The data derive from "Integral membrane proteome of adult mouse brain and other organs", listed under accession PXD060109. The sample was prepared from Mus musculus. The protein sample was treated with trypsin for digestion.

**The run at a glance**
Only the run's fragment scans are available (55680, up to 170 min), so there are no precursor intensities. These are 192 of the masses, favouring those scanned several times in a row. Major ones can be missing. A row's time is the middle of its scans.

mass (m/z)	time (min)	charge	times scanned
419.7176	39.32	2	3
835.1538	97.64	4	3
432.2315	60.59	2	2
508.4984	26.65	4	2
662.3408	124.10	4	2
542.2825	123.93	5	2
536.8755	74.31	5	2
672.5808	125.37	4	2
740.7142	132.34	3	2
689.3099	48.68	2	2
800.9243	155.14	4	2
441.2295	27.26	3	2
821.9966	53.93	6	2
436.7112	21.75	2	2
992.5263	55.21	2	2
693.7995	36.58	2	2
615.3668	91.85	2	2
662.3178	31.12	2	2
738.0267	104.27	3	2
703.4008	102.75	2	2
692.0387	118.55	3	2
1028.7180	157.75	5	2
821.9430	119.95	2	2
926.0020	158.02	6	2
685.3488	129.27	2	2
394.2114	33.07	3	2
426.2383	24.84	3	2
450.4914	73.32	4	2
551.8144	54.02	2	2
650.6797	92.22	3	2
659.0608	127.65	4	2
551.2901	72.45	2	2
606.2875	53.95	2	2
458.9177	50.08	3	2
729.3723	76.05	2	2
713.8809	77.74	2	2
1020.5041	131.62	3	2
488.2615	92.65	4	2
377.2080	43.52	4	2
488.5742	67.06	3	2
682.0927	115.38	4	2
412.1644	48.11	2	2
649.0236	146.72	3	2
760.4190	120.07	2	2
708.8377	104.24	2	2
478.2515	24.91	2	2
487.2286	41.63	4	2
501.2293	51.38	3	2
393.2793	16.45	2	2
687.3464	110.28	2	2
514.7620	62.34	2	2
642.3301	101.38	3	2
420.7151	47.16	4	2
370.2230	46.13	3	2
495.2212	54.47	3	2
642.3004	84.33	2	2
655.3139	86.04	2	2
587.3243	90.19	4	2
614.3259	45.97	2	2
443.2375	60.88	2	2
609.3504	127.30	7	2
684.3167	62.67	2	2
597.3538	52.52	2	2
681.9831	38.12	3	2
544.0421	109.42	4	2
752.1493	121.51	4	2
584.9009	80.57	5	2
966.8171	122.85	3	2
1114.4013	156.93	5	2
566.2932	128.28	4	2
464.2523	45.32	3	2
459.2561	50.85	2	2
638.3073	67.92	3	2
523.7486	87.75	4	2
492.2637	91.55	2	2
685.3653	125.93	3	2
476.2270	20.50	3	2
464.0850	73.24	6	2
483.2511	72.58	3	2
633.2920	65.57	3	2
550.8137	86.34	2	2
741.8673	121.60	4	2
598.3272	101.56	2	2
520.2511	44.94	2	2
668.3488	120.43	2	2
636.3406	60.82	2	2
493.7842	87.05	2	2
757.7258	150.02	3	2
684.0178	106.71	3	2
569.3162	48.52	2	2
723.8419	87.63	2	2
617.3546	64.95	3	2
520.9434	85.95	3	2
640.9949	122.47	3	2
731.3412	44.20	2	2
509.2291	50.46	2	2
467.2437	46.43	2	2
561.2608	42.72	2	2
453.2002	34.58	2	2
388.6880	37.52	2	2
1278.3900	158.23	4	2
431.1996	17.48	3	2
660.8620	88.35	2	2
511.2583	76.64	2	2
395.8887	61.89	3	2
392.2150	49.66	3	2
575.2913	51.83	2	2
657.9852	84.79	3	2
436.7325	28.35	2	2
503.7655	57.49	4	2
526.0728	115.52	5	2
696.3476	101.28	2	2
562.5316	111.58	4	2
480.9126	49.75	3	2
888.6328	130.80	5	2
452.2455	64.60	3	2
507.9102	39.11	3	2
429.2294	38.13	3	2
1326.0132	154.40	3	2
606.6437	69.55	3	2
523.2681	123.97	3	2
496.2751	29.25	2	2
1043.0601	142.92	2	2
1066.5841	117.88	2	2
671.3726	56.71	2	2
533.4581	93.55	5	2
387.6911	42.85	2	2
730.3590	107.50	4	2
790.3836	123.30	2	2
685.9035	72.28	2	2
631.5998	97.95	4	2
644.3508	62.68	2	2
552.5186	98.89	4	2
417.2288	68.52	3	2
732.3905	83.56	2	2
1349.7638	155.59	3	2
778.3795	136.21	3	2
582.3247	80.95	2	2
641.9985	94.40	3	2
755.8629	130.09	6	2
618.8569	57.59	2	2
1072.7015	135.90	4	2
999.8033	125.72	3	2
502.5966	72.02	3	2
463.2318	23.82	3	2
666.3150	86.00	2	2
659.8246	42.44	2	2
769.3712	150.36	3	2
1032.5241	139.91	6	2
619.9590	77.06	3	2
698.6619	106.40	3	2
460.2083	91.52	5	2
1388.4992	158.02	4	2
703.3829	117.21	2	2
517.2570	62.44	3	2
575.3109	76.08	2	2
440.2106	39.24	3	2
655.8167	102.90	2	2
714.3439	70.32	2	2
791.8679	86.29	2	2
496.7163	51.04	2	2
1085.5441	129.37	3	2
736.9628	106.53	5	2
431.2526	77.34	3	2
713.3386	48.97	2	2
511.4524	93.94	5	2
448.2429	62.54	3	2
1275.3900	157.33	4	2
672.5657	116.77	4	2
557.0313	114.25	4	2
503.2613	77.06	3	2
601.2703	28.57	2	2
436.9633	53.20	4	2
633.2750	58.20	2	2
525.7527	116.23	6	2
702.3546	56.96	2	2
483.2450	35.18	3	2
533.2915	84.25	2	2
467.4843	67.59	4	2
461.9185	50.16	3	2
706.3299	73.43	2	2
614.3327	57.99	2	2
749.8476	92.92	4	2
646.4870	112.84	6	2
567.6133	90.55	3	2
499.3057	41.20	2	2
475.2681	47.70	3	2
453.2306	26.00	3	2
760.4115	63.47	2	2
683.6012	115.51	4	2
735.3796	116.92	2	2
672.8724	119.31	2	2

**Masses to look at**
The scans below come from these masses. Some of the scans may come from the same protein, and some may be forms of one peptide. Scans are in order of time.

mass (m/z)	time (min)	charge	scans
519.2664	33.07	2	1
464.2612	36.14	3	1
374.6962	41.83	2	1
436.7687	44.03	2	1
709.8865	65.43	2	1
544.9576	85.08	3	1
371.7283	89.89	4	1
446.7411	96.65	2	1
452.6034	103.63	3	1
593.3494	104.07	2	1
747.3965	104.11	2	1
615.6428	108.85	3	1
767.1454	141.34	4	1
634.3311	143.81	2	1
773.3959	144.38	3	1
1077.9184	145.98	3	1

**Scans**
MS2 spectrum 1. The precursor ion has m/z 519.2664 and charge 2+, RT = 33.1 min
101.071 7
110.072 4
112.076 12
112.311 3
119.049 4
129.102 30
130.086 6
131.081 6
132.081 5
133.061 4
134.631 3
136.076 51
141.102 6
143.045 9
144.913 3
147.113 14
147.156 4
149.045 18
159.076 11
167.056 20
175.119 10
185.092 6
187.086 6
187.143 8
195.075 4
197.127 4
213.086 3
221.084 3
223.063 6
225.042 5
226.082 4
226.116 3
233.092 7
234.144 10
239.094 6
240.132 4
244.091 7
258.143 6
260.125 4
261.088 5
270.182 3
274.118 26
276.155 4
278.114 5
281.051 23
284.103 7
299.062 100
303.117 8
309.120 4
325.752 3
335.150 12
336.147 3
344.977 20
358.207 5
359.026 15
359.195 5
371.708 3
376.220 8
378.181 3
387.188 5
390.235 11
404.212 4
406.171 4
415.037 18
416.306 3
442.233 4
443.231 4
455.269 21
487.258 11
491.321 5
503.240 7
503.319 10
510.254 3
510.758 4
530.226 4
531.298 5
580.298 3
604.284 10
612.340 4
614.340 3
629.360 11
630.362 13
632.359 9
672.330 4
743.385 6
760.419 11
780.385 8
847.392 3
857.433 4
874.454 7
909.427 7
Peptide call: YNQELK(fo)SK (85%); or YNQELKS(fo)K (5%)
The doubt is over which residue is modified.
Protein: Mitochondrial pyruvate carrier 2 (Mpc2, Q9D023)
Interpreted peaks under the best match:
mz,ion
101.07,immonium Q
129.10,y1-H2O
130.09,y1-NH3
136.08,immonium Y
147.11,y1
234.14,y2
261.09,b2-NH3
278.11,b2
371.71,y6-H2O(2+)
378.18,a3
390.24,y3
406.17,b3
503.32,y4
510.25,p-H2O(2+)
510.76,p-NH3(2+)
632.36,y5
743.39,y6-NH3
760.42,y6
857.43,y7-NH3
874.45,y7

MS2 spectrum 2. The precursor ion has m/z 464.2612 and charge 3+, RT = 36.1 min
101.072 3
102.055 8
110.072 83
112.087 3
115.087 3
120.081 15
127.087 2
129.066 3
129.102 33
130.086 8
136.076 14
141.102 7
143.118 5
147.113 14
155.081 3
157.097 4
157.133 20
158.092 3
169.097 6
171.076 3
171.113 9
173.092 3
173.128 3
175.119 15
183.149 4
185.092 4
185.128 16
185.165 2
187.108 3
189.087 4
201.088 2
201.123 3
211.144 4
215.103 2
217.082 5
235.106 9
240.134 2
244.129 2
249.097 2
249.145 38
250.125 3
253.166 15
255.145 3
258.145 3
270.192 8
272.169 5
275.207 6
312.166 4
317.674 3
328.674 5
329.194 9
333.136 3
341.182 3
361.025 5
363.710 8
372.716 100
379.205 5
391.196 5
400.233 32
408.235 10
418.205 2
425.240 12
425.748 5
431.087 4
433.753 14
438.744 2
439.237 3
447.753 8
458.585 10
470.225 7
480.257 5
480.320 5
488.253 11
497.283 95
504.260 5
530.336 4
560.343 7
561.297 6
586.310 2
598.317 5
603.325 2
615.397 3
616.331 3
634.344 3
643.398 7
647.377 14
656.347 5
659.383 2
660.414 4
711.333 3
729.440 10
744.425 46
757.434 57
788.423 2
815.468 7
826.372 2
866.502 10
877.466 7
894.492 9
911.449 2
Peptide call: LRPLYNHPAGPR (99%)
Protein: Mitochondrial pyruvate carrier 2 (Mpc2, Q9D023)
Interpreted peaks:
mz,ion
101.07,int AG-CO
110.07,immonium H
112.09,immonium R-NH3
127.09,b2-NH3(2+)
129.07,int AG
136.08,immonium Y
141.10,int PA-CO
155.08,int GP
158.09,y1-NH3
169.10,int PA
175.12,y1
183.15,int PL-CO
211.14,int PL
249.15,y5(2+)
253.17,b2-NH3
255.15,y2-NH3
270.19,b2
272.17,y2
312.17,y3-NH3
317.67,y6(2+)
329.19,y3
391.20,int LYN
400.23,y4
438.74,b7-H2O(2+)
439.24,b7-NH3(2+)
447.75,b7(2+)
458.59,p-NH3(3+)
480.26,y5-NH3
488.25,int PLYN
497.28,y5
504.26,y9-NH3(2+)
561.30,y10(2+)
615.40,a5
634.34,y6
643.40,b5
729.44,a6
757.43,b6
866.50,a7
877.47,b7-NH3
894.49,b7
911.45,y8

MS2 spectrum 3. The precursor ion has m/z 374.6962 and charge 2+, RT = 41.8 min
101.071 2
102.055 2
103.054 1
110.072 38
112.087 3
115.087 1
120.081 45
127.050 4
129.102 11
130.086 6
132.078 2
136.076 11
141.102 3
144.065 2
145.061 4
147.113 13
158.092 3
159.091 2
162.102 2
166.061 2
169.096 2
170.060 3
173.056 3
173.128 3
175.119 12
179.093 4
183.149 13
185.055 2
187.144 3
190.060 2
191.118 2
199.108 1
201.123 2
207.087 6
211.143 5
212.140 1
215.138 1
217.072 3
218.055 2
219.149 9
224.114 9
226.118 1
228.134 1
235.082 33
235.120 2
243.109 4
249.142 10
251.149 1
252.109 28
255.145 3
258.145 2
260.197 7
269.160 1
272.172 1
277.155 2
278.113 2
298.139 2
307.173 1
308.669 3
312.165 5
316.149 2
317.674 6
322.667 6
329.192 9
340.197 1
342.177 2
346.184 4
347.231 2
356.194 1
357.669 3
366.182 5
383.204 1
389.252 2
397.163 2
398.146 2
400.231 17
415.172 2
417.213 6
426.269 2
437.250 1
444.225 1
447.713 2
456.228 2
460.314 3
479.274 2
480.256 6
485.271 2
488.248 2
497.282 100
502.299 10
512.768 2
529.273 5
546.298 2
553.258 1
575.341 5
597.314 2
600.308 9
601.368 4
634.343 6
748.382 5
Against scan 2, the neutral mass is about 642.38 Da lighter. The peaks in common include scan 2's y1, y2, y3, y4, y5, y5(2+), y6 and y6(2+). Shifted by that mass: scan 2's b7 to 252.11 (b2 here).
Peptide call: NHPAGPR (99%)
Protein: Mitochondrial pyruvate carrier 2 (Mpc2, Q9D023)
Interpreted peaks:
mz,ion
110.07,immonium H
112.09,immonium R-NH3
141.10,int PA-CO
158.09,y1-NH3
169.10,int PA
175.12,y1
224.11,a2
226.12,int PAG
235.08,b2-NH3
235.12,int HP
249.14,y5(2+)
252.11,b2
255.15,y2-NH3
272.17,y2
312.17,y3-NH3
317.67,y6(2+)
329.19,y3
366.18,p-NH3(2+)
383.20,y4-NH3
400.23,y4
480.26,y5-NH3
497.28,y5
634.34,y6
748.38,p

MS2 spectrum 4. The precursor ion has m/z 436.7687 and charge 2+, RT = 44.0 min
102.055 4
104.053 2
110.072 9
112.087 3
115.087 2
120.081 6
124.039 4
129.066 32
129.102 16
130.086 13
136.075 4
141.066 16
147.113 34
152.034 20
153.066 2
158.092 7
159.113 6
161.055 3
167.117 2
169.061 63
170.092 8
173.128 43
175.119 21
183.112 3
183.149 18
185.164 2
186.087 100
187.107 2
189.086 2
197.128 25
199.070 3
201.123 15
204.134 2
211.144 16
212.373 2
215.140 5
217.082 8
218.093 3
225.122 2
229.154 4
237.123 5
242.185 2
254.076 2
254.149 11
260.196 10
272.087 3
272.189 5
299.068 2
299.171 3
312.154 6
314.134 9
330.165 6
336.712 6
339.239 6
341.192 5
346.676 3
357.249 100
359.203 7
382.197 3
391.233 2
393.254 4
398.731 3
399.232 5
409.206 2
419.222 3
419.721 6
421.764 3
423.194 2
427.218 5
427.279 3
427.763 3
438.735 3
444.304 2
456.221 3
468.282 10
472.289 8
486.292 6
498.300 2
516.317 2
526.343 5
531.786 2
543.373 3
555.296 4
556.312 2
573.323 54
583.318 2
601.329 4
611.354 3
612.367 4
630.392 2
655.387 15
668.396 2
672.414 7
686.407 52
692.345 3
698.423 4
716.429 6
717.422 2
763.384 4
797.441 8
Peptide call: SIEVLRR (65%)
Protein: NADH dehydrogenase [ubiquinone] 1 alpha subcomplex subunit 9, mitochondrial (Ndufa9, Q9DC69) (or a close relative), if the peptide is right
Interpreted peaks:
mz,ion
102.06,immonium E
112.09,immonium R-NH3
158.09,y1-NH3
173.13,a2
175.12,y1
183.11,b2-H2O
201.12,b2
272.19,y4(2+)
312.15,b3-H2O
330.17,b3
336.71,y5(2+)
393.25,y6(2+)
427.28,y3-NH3
427.76,p-H2O(2+)
444.30,y3
526.34,y4-NH3
543.37,y4
655.39,y5-NH3
672.41,y5
698.42,b6

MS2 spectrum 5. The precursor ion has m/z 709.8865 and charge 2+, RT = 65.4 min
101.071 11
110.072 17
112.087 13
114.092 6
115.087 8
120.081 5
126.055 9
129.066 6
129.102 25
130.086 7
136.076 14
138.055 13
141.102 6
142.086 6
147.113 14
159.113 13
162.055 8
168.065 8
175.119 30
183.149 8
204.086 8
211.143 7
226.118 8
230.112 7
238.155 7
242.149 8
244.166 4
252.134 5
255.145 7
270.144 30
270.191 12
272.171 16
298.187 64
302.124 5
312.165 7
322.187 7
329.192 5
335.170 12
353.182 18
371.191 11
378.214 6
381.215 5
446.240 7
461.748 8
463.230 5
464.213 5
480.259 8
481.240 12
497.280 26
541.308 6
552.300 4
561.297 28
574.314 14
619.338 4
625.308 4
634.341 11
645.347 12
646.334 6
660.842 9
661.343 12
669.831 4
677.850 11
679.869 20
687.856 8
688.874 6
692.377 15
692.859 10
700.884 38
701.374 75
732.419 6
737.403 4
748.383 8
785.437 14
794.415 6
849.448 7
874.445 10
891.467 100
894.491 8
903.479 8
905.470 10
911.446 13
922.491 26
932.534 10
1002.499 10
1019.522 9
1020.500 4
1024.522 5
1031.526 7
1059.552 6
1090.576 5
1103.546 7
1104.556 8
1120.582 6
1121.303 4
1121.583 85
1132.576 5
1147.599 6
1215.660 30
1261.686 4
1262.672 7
Relative to scan 2, the neutral mass is about 28.00 Da heavier. Shared peaks include scan 2's y1, y2, y3, y5, y6, y8 and y10(2+). Moved by the same mass, divided by the ion's charge: scan 2's b2 to 298.19, b7 to 922.49, b7(2+) to 461.75.
Peptide call: (fo)-LRPLYNHPAGPR (80%)
Protein: Mitochondrial pyruvate carrier 2 (Mpc2, Q9D023), if the peptide is right
Interpreted peaks:
mz,ion
101.07,int AG-CO
110.07,immonium H
112.09,immonium R-NH3
114.09,a1
129.07,int AG
136.08,immonium Y
142.09,b1
175.12,y1
183.15,int PL-CO
211.14,int PL
226.12,int PAG
255.15,y2-NH3
270.19,a2
272.17,y2
298.19,b2
312.17,y3-NH3
329.19,y3
378.21,b3-NH3
461.75,b7(2+)
480.26,y5-NH3
497.28,y5
561.30,y10(2+)
625.31,int PLYNH
634.34,y6
700.88,p-H2O(2+)
701.37,p-NH3(2+)
748.38,y7
894.49,a7
911.45,y8
922.49,b7
1024.52,y9
1090.58,b9
1104.56,y10-NH3
1121.58,y10
1147.60,b10

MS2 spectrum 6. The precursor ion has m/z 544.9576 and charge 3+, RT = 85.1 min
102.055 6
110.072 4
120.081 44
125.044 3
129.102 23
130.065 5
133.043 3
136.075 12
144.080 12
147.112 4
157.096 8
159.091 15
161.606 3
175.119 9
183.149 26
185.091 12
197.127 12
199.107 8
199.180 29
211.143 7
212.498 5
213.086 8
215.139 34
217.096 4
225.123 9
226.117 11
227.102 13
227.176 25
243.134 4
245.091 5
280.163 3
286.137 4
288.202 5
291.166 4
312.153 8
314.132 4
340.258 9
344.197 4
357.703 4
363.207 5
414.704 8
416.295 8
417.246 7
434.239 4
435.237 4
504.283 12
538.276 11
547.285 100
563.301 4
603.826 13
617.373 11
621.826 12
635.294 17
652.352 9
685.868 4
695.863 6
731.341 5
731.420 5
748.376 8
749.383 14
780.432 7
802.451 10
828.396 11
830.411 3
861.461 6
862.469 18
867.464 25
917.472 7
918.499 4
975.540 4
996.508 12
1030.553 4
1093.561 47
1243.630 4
Peptide call: ELSPLPESYLSNKR (99%)
Protein: Acyl-coenzyme A diphosphatase FITM2 (Fitm2, P59266)
Interpreted peaks:
mz,ion
102.06,a1
136.08,immonium Y
157.10,int SP-CO
175.12,y1
183.15,int PL-CO
185.09,int SP
199.11,int PE-CO
211.14,int PL
215.14,a2
225.12,b2-H2O
227.10,int PE
243.13,b2
312.15,b3-H2O
314.13,int PES
434.24,y7(2+)
435.24,y11(3+)
504.28,y4
538.28,y9-H2O(2+)
547.29,y9(2+)
603.83,y10(2+)
617.37,y5
652.35,y11(2+)
695.86,y12(2+)
748.38,b7-H2O
780.43,y6
867.46,y7
996.51,y8
1093.56,y9

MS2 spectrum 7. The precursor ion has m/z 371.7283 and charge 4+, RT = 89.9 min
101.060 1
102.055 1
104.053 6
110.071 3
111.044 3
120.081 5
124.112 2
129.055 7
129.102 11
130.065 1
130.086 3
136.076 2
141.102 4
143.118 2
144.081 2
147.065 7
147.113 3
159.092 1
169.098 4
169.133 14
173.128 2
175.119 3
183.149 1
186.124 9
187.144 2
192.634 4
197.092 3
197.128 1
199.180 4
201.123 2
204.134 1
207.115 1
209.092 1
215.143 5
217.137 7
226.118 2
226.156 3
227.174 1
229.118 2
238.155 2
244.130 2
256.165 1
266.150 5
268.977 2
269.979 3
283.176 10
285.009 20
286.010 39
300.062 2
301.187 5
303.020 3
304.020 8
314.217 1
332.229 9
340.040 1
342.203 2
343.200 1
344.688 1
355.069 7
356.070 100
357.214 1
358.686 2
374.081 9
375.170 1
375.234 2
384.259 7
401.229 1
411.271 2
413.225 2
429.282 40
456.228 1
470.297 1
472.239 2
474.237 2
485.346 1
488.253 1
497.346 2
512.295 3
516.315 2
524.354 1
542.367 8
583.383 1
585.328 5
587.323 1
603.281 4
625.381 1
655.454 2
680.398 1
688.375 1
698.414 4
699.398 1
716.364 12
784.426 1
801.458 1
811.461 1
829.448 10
Peptide call: LMDKVELLLPK(cam)K (75%)
Protein: Mitochondrial pyruvate carrier 2 (Mpc2, Q9D023), if the peptide is right
Interpreted peaks:
mz,ion
102.06,immonium E
104.05,immonium M
129.10,y1-H2O
130.09,y1-NH3
147.11,y1
215.14,y3(2+)
217.14,a2
314.22,y2-H2O
332.23,y2
342.20,int VEL
343.20,int DKV
357.21,int KVE
358.69,b6(2+)
375.17,int MDK
411.27,y3-H2O
429.28,y3
470.30,int KVEL
472.24,int DKVE
474.24,int MDKV
488.25,b4
524.35,y4-H2O
542.37,y4
587.32,b5
655.45,y5
716.36,b6
801.46,a7
829.45,b7

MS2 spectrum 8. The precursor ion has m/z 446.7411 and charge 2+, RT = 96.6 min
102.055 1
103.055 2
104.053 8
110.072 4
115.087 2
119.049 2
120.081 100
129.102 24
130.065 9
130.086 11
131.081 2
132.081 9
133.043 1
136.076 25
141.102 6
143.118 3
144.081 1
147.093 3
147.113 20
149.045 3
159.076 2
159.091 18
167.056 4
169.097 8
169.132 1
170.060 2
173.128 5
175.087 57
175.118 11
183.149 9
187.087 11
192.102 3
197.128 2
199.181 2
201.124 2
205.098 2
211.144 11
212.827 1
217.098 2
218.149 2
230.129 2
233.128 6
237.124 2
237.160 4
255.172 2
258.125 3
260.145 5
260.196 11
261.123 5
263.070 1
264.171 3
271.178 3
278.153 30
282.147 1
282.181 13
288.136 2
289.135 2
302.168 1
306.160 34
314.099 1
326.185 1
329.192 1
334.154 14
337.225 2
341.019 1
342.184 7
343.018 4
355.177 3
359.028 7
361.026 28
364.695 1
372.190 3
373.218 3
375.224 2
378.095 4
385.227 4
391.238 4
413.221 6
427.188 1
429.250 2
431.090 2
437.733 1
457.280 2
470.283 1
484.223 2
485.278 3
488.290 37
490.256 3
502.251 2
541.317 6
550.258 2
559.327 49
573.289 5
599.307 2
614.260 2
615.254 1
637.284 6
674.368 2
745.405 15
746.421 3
Peptide call: FWAPIMK (99%)
Protein: Mitochondrial pyruvate carrier 2 (Mpc2, Q9D023)
Interpreted peaks:
mz,ion
104.05,immonium M
120.08,immonium F
129.10,y1-H2O
130.09,y1-NH3
141.10,int AP-CO
147.11,y1
159.09,immonium W
169.10,int AP
183.15,int PI-CO
211.14,int PI
230.13,int WA-CO
258.13,int WA
278.15,y2
282.18,int API
306.16,a2
334.15,b2
342.18,int PIM
355.18,int WAP
364.70,y6-NH3(2+)
391.24,y3
413.22,int APIM
437.73,p-H2O(2+)
470.28,y4-H2O
488.29,y4
559.33,y5
745.41,y6

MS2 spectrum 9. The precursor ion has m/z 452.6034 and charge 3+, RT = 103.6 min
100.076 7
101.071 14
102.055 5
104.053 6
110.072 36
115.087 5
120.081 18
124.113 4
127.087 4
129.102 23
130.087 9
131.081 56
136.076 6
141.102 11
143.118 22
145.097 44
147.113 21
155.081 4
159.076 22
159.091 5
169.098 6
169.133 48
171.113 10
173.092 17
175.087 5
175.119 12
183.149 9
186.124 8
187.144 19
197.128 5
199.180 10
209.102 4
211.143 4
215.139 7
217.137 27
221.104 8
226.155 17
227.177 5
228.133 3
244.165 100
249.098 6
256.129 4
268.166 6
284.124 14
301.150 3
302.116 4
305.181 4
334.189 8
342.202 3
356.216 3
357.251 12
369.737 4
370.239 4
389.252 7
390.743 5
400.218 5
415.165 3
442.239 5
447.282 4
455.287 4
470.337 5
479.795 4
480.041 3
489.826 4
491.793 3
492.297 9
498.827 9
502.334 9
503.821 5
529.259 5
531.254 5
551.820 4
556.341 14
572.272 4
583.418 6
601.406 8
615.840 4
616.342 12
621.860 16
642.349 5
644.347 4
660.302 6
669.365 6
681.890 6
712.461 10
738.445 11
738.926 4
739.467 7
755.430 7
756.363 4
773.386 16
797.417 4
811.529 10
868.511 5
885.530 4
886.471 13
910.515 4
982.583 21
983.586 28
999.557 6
Peptide call: LMDK(cam)VELLLPK (75%)
Protein: Mitochondrial pyruvate carrier 2 (Mpc2, Q9D023), if the peptide is right
Interpreted peaks:
mz,ion
102.06,immonium E
104.05,immonium M
129.10,y1-H2O
130.09,y1-NH3
147.11,y1
217.14,a2
226.16,y2-H2O
244.17,y2
342.20,int VEL
356.22,int ELL
357.25,y3
400.22,int DK(cam)V
455.29,int VELL
470.34,y4
489.83,y8-H2O(2+)
498.83,y8(2+)
529.26,int DK(cam)VE
556.34,y9(2+)
583.42,y5
621.86,y10(2+)
644.35,b5
712.46,y6
756.36,b6-NH3
773.39,b6
811.53,y7
886.47,b7
999.56,b8

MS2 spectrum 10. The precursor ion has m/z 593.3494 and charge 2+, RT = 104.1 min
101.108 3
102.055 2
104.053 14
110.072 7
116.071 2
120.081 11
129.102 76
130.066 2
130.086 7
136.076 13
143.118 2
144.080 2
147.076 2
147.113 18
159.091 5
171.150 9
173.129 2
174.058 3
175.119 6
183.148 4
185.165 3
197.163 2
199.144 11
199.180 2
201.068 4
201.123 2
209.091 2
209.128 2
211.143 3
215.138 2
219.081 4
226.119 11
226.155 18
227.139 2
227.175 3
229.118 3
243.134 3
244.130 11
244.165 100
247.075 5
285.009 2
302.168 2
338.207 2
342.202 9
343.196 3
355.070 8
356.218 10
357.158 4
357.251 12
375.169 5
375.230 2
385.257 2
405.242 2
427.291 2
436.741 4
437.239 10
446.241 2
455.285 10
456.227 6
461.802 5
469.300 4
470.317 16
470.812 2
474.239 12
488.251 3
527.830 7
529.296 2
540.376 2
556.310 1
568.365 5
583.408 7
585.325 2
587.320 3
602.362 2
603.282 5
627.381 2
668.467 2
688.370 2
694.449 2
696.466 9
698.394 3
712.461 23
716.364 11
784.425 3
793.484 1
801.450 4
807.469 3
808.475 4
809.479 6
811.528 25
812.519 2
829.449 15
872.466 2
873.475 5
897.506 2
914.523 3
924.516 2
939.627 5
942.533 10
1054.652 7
Peptide call: MDKVELLLPK (99%)
Protein: Mitochondrial pyruvate carrier 2 (Mpc2, Q9D023)
Interpreted peaks:
mz,ion
101.11,immonium K
102.06,immonium E
104.05,immonium M
129.10,y1-H2O
130.09,y1-NH3
147.11,y1
183.15,int LP-CO
199.18,int LL-CO
201.12,int VE-CO
211.14,int LP
215.14,int EL-CO
219.08,a2
226.16,y2-H2O
227.14,y2-NH3
227.18,int LL
229.12,int VE
243.13,int EL
244.13,int DK
244.17,y2
247.08,b2
338.21,int ELL-H2O
342.20,int VEL
343.20,int DKV
356.22,int ELL
357.16,b3-H2O
357.25,y3
375.17,b3
446.24,a4
455.29,int VELL
456.23,b4-H2O
461.80,y8-NH3(2+)
469.30,int ELLL
470.32,y8(2+)
474.24,b4
527.83,y9(2+)
603.28,b5
688.37,a6
694.45,y6-H2O
712.46,y6
716.36,b6
801.45,a7
811.53,y7
829.45,b7
924.52,b8-H2O
939.63,y8
942.53,b8
1054.65,y9

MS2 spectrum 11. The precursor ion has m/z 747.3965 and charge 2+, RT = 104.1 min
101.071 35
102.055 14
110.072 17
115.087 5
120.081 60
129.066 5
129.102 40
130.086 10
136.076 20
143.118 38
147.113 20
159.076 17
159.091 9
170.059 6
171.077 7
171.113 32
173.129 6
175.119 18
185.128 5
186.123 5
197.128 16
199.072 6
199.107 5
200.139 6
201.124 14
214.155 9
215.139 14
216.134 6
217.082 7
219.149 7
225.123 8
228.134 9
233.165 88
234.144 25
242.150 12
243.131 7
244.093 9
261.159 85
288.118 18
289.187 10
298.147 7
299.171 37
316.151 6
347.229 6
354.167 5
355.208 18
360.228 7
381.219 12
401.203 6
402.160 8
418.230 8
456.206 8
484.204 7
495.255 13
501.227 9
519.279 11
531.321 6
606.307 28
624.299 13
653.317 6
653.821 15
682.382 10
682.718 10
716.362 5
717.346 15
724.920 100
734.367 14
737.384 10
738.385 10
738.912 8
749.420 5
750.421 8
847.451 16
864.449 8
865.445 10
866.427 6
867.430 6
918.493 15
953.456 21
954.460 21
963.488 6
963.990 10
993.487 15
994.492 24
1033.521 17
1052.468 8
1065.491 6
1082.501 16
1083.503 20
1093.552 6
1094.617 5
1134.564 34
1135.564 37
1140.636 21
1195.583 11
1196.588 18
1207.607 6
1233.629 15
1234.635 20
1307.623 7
Peptide call: LFVTDALQSGDISK (99%)
Protein: Complex I assembly factor TMEM126B, mitochondrial (Tmem126b, Q9D1R1)
Interpreted peaks:
mz,ion
101.07,immonium Q
120.08,immonium F
129.10,y1-H2O
130.09,y1-NH3
147.11,y1
216.13,y2-H2O
233.17,a2
234.14,y2
261.16,b2
288.12,int TDA
316.15,int VTD
347.23,y3
360.23,b3
401.20,int TDAL
519.28,y5
606.31,y6
716.36,y7-H2O
717.35,y7-NH3
734.37,y7
738.39,p-H2O(2+)
847.45,y8
918.49,y9
1033.52,y10
1134.56,y11
1135.56,y11 M+1
1233.63,y12
1234.64,y12 M+1
Likely also present: AVQLESELENFSK/2 at m/z 747.38, with b2 171.11, b3 299.17, y4 495.26, y5 624.30, y6 737.38, y7 866.43, y8 953.46, y9 1082.50, y10 1195.58

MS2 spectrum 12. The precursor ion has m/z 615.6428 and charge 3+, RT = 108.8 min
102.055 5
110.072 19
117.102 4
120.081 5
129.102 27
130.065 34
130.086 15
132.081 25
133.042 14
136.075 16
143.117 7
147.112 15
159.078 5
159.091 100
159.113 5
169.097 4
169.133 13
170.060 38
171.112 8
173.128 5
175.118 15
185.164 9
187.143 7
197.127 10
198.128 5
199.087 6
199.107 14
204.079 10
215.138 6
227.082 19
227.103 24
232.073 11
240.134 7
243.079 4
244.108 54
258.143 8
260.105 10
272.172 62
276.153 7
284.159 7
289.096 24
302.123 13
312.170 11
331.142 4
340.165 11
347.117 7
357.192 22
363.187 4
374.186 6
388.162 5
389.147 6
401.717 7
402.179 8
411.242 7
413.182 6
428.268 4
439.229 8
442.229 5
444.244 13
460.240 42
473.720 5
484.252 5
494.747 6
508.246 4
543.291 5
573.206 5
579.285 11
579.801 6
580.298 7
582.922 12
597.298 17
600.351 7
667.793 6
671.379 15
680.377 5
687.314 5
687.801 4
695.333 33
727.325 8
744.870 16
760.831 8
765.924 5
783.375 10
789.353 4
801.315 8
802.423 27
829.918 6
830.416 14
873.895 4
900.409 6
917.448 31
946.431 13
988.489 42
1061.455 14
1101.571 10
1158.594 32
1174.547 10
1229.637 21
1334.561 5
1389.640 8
Peptide call: WGLVC(cam)AGLADMARPAEK (99%)
Protein: Mitochondrial pyruvate carrier 2 (Mpc2, Q9D023)
Interpreted peaks:
mz,ion
102.06,immonium E
129.10,y1-H2O
130.09,y1-NH3
133.04,immonium C(cam)
147.11,y1
159.09,immonium W
244.11,b2
258.14,y2-H2O
276.15,y2
289.10,int C(cam)AG
331.14,int VC(cam)A
357.19,b3
388.16,int VC(cam)AG
389.15,int ADMA
401.72,y7(2+)
402.18,int C(cam)AGL
444.24,y4
494.75,y9(2+)
579.80,y11(2+)
580.30,y11(2+) M+1
600.35,y5
671.38,y6
695.33,y13(2+)
744.87,y14(2+)
802.42,y7
829.92,y16(2+)
900.41,y8-NH3
917.45,y8
988.49,y9
1101.57,y10
1158.59,y11
1174.55,b11
1229.64,y12
1389.64,y13

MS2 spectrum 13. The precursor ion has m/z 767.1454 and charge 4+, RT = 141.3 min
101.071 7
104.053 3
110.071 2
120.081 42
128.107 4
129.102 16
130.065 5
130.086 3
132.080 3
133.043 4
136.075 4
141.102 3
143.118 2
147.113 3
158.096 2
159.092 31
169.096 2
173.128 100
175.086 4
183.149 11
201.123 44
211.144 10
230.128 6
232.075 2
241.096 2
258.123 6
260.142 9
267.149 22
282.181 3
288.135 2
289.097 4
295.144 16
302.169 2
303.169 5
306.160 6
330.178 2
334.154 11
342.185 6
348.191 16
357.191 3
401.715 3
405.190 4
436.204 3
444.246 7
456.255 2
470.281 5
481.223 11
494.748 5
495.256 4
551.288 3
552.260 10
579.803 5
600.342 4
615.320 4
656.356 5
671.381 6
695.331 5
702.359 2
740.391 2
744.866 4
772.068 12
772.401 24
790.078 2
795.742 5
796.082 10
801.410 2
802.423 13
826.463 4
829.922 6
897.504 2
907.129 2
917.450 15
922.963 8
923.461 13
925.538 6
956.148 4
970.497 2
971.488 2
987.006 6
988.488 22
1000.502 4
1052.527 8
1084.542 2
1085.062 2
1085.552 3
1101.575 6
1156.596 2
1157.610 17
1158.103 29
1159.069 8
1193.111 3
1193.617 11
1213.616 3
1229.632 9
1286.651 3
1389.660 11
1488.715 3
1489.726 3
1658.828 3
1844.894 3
Compared with scan 12, this peptide measures about 1220.65 Da heavier. Recurring here: that scan's y9(2+), y10, y11(2+), y12, y13, y13(2+), y14(2+) and y16(2+).
Peptide call: TVFFWAPIMKWGLVC(cam)AGLADMARPAEK (99%)
Protein: Mitochondrial pyruvate carrier 2 (Mpc2, Q9D023)
Interpreted peaks:
mz,ion
104.05,immonium M
120.08,immonium F
129.10,y1-H2O
130.09,y1-NH3
133.04,immonium C(cam)
141.10,int AP-CO
147.11,y1
159.09,immonium W
169.10,int AP
173.13,a2
183.15,int PI-CO
201.12,b2
211.14,int PI
230.13,int WA-CO
232.08,int C(cam)A
258.12,int WA
260.14,int MK
267.15,int FF-CO
282.18,int API
289.10,int C(cam)AG
295.14,int FF
306.16,int FW-CO
330.18,b3-H2O
334.15,int FW
342.19,int PIM
348.19,b3
357.19,int WGL
401.72,y7(2+)
405.19,int FWA
444.25,y4
470.28,int PIMK
481.22,int FFW
494.75,y9(2+)
495.26,b4
551.29,y10(2+)
552.26,int FFWA
579.80,y11(2+)
600.34,y5
615.32,y12(2+)
656.36,int PIMKW
671.38,y6
695.33,y13(2+)
744.87,y14(2+)
772.07,y21(3+)
772.40,y21(3+) M+1
795.74,y22(3+)
796.08,y22(3+) M+1
801.41,y15(2+)
802.42,y7
829.92,y16(2+)
907.13,b24(3+)
917.45,y8
922.96,y17(2+)
923.46,y17(2+) M+1
987.01,y18(2+)
988.49,y9
1052.53,y19(2+)
1084.54,y10-NH3
1101.58,y10
1157.61,y21(2+)
1158.10,y21(2+) M+1
1193.11,y22(2+)
1229.63,y12
1389.66,y13
1488.72,y14
1489.73,y14 M+1
1658.83,y16
1844.89,y17

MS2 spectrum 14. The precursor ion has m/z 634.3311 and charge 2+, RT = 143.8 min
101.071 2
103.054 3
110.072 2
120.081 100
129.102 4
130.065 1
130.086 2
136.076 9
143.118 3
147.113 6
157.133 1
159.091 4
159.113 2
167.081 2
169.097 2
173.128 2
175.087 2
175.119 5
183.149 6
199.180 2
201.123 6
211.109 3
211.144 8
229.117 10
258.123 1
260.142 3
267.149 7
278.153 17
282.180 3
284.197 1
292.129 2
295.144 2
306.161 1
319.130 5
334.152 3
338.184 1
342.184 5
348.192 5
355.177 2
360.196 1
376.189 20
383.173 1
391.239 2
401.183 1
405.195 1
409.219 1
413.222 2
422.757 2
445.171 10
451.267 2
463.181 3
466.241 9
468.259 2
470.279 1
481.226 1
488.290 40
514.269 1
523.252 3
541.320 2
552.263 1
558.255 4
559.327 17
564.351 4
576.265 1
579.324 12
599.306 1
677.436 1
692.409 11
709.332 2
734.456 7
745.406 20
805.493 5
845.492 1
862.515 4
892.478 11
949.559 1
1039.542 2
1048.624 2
Relative to scan 8, the neutral mass is about 375.18 Da heavier. Recurring here: scan 8's y1, y2, y3, y4, y5 and y6. Moved by the same mass: scan 8's b2 to 709.33 (b5 here).
Peptide call: (fo)-TVFFWAPIMK (85%)
Protein: Mitochondrial pyruvate carrier 2 (Mpc2, Q9D023)
Interpreted peaks:
mz,ion
120.08,immonium F
129.10,y1-H2O
130.09,y1-NH3
147.11,y1
159.09,immonium W
169.10,int AP
183.15,int PI-CO
201.12,a2
211.11,b2-H2O
211.14,int PI
229.12,b2
258.12,int WA
260.14,y2-H2O
267.15,int FF-CO
278.15,y2
282.18,int API
295.14,int FF
342.18,int PIM
348.19,a3
355.18,int WAP
376.19,b3
391.24,y3
405.20,int FWA
413.22,int APIM
468.26,int WAPI
470.28,y4-H2O
481.23,int FFW
488.29,y4
523.25,b4
552.26,int FFWA
559.33,y5
709.33,b5
745.41,y6
892.48,y7
1039.54,y8

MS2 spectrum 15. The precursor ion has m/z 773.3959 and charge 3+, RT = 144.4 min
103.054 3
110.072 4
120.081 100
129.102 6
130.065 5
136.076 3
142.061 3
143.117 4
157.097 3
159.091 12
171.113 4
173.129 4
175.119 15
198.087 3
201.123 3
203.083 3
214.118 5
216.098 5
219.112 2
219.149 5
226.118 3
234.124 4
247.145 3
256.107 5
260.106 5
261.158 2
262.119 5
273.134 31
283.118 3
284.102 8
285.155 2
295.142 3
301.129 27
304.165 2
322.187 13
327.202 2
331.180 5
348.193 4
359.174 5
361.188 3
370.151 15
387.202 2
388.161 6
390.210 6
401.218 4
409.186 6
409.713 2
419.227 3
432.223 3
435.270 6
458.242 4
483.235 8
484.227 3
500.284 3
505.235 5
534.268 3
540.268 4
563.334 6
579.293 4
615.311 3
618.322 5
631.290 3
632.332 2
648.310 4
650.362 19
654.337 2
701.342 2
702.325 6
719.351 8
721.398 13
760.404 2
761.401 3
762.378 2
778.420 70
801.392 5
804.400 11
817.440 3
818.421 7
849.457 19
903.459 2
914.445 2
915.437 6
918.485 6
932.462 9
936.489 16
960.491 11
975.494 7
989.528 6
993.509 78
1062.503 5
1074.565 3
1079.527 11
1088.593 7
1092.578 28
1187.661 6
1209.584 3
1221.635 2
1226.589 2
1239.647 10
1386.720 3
Peptide call: NWSLFAVNFFVGSAGASQLFR (99%)
Protein: Mitochondrial pyruvate carrier 2 (Mpc2, Q9D023)
Interpreted peaks:
mz,ion
120.08,immonium F
129.10,int VG-CO
143.12,int AV-CO
157.10,int VG
159.09,immonium W
171.11,int AV
173.13,int SL-CO
175.12,y1
198.09,int SQ-H2O
201.12,int SL
214.12,int VN
216.10,int SQ
219.11,int FA
219.15,int FV-CO
234.12,int NF-CO
247.15,int FV
261.16,int LF
262.12,int NF
273.13,a2
283.12,b2-H2O
284.10,b2-NH3
285.16,int AVN
295.14,int FF
301.13,b2
304.17,int FVG
322.19,y2
348.19,int SLF
361.19,int VNF
370.15,b3-H2O
387.20,int WSL
388.16,b3
409.19,int NFF
419.23,int SLFA
432.22,int FAVN
435.27,y3
483.24,b4-H2O
534.27,int WSLF
563.33,y4
631.29,b5-NH3
648.31,b5
650.36,y5
701.34,b6-H2O
702.33,b6-NH3
719.35,b6
721.40,y6
760.40,y7-H2O
778.42,y7
801.39,b7-NH3
818.42,b7
849.46,y8
914.45,b8-H2O
915.44,b8-NH3
918.49,y9-H2O
932.46,b8
936.49,y9
975.49,y10-H2O
993.51,y10
1062.50,b9-NH3
1074.57,y11-H2O
1079.53,b9
1092.58,y11
1221.64,y12-H2O
1226.59,b10
1239.65,y12
1386.72,y13

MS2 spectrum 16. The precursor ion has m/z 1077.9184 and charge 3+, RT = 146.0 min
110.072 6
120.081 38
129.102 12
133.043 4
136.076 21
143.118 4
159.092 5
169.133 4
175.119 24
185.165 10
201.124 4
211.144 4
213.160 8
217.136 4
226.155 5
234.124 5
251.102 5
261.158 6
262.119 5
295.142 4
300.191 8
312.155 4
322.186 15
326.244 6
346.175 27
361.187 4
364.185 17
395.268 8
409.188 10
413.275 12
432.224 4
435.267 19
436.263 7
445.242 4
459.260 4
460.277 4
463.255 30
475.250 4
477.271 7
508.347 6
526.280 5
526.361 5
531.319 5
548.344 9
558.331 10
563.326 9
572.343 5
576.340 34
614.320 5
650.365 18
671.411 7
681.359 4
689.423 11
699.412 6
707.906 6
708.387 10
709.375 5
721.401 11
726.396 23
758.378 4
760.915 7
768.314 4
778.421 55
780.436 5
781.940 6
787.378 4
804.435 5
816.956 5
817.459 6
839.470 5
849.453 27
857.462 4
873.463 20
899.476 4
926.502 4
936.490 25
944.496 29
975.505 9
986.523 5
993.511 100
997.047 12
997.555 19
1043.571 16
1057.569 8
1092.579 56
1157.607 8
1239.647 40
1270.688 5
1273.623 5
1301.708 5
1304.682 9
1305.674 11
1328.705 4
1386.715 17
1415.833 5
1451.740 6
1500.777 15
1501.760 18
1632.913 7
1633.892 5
Compared with scan 15, the neutral mass is about 913.57 Da heavier. Recurring here: scan 15's y6, y7, y8, y9, y10, y11, y12 and y13. Moved by the same mass: that scan's b3 to 1301.71 (b11 here), b6 to 1632.91 (b14 here).
Peptide call: YSLVIIPKNWSLFAVNFFVGSAGASQLFR (99%)
Protein: Mitochondrial pyruvate carrier 2 (Mpc2, Q9D023)
Interpreted peaks:
mz,ion
120.08,immonium F
136.08,immonium Y
159.09,immonium W
175.12,y1
185.17,int LV-CO
201.12,int SL
211.14,int IP
213.16,int LV
226.16,int PK
234.12,int NF-CO
251.10,b2
261.16,int LF
262.12,int NF
295.14,int FF
300.19,int SLV
322.19,y2
326.24,int LVI
346.18,b3-H2O
361.19,int VNF
364.19,b3
409.19,int NFF
413.28,int SLVI
432.22,int FAVN
435.27,y3
445.24,b4-H2O
463.26,b4
526.28,int PKNW
548.34,a5
558.33,b5-H2O
563.33,y4
576.34,b5
650.37,y5
671.41,b6-H2O
689.42,b6
707.91,b12(2+)
721.40,y6
726.40,int PKNWSL
778.42,y7
816.96,b14(2+)
817.46,b14(2+) M+1
849.45,y8
936.49,y9
975.51,y10-H2O
993.51,y10
997.05,b17(2+)
997.56,b17(2+) M+1
1092.58,y11
1239.65,y12
1301.71,b11
1328.71,y24(2+)
1386.72,y13
1500.78,y14
1632.91,b14

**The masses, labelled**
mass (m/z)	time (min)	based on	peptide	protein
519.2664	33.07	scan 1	YNQELK(fo)SK (site uncertain)	Mpc2
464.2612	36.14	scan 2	LRPLYNHPAGPR	Mpc2
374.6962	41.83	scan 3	NHPAGPR	Mpc2
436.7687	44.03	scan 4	SIEVLRR (uncertain)	Ndufa9 (or a close relative), if the peptide is right
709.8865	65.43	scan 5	(fo)-LRPLYNHPAGPR (uncertain)	Mpc2, if the peptide is right
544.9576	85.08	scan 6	ELSPLPESYLSNKR	Fitm2
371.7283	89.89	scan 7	LMDKVELLLPK(cam)K (uncertain)	Mpc2, if the peptide is right
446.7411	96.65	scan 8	FWAPIMK	Mpc2
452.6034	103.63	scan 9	LMDK(cam)VELLLPK (uncertain)	Mpc2, if the peptide is right
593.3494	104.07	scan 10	MDKVELLLPK	Mpc2
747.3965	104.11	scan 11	LFVTDALQSGDISK	Tmem126b
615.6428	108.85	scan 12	WGLVC(cam)AGLADMARPAEK	Mpc2
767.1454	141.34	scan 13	TVFFWAPIMKWGLVC(cam)AGLADMARPAEK	Mpc2
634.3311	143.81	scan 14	(fo)-TVFFWAPIMK	Mpc2
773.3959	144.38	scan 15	NWSLFAVNFFVGSAGASQLFR	Mpc2
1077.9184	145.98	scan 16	YSLVIIPKNWSLFAVNFFVGSAGASQLFR	Mpc2

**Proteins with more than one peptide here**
- Scans 1, 2, 3, 8, 10, 12, 13, 14, 15 and 16: 10 peptides of Mitochondrial pyruvate carrier 2 (Mpc2, Q9D023). These scans cover residues 17-26, 28-66, 85-113 and 117-124 of its 127 residues. Scans 5, 7 and 9 may belong here too.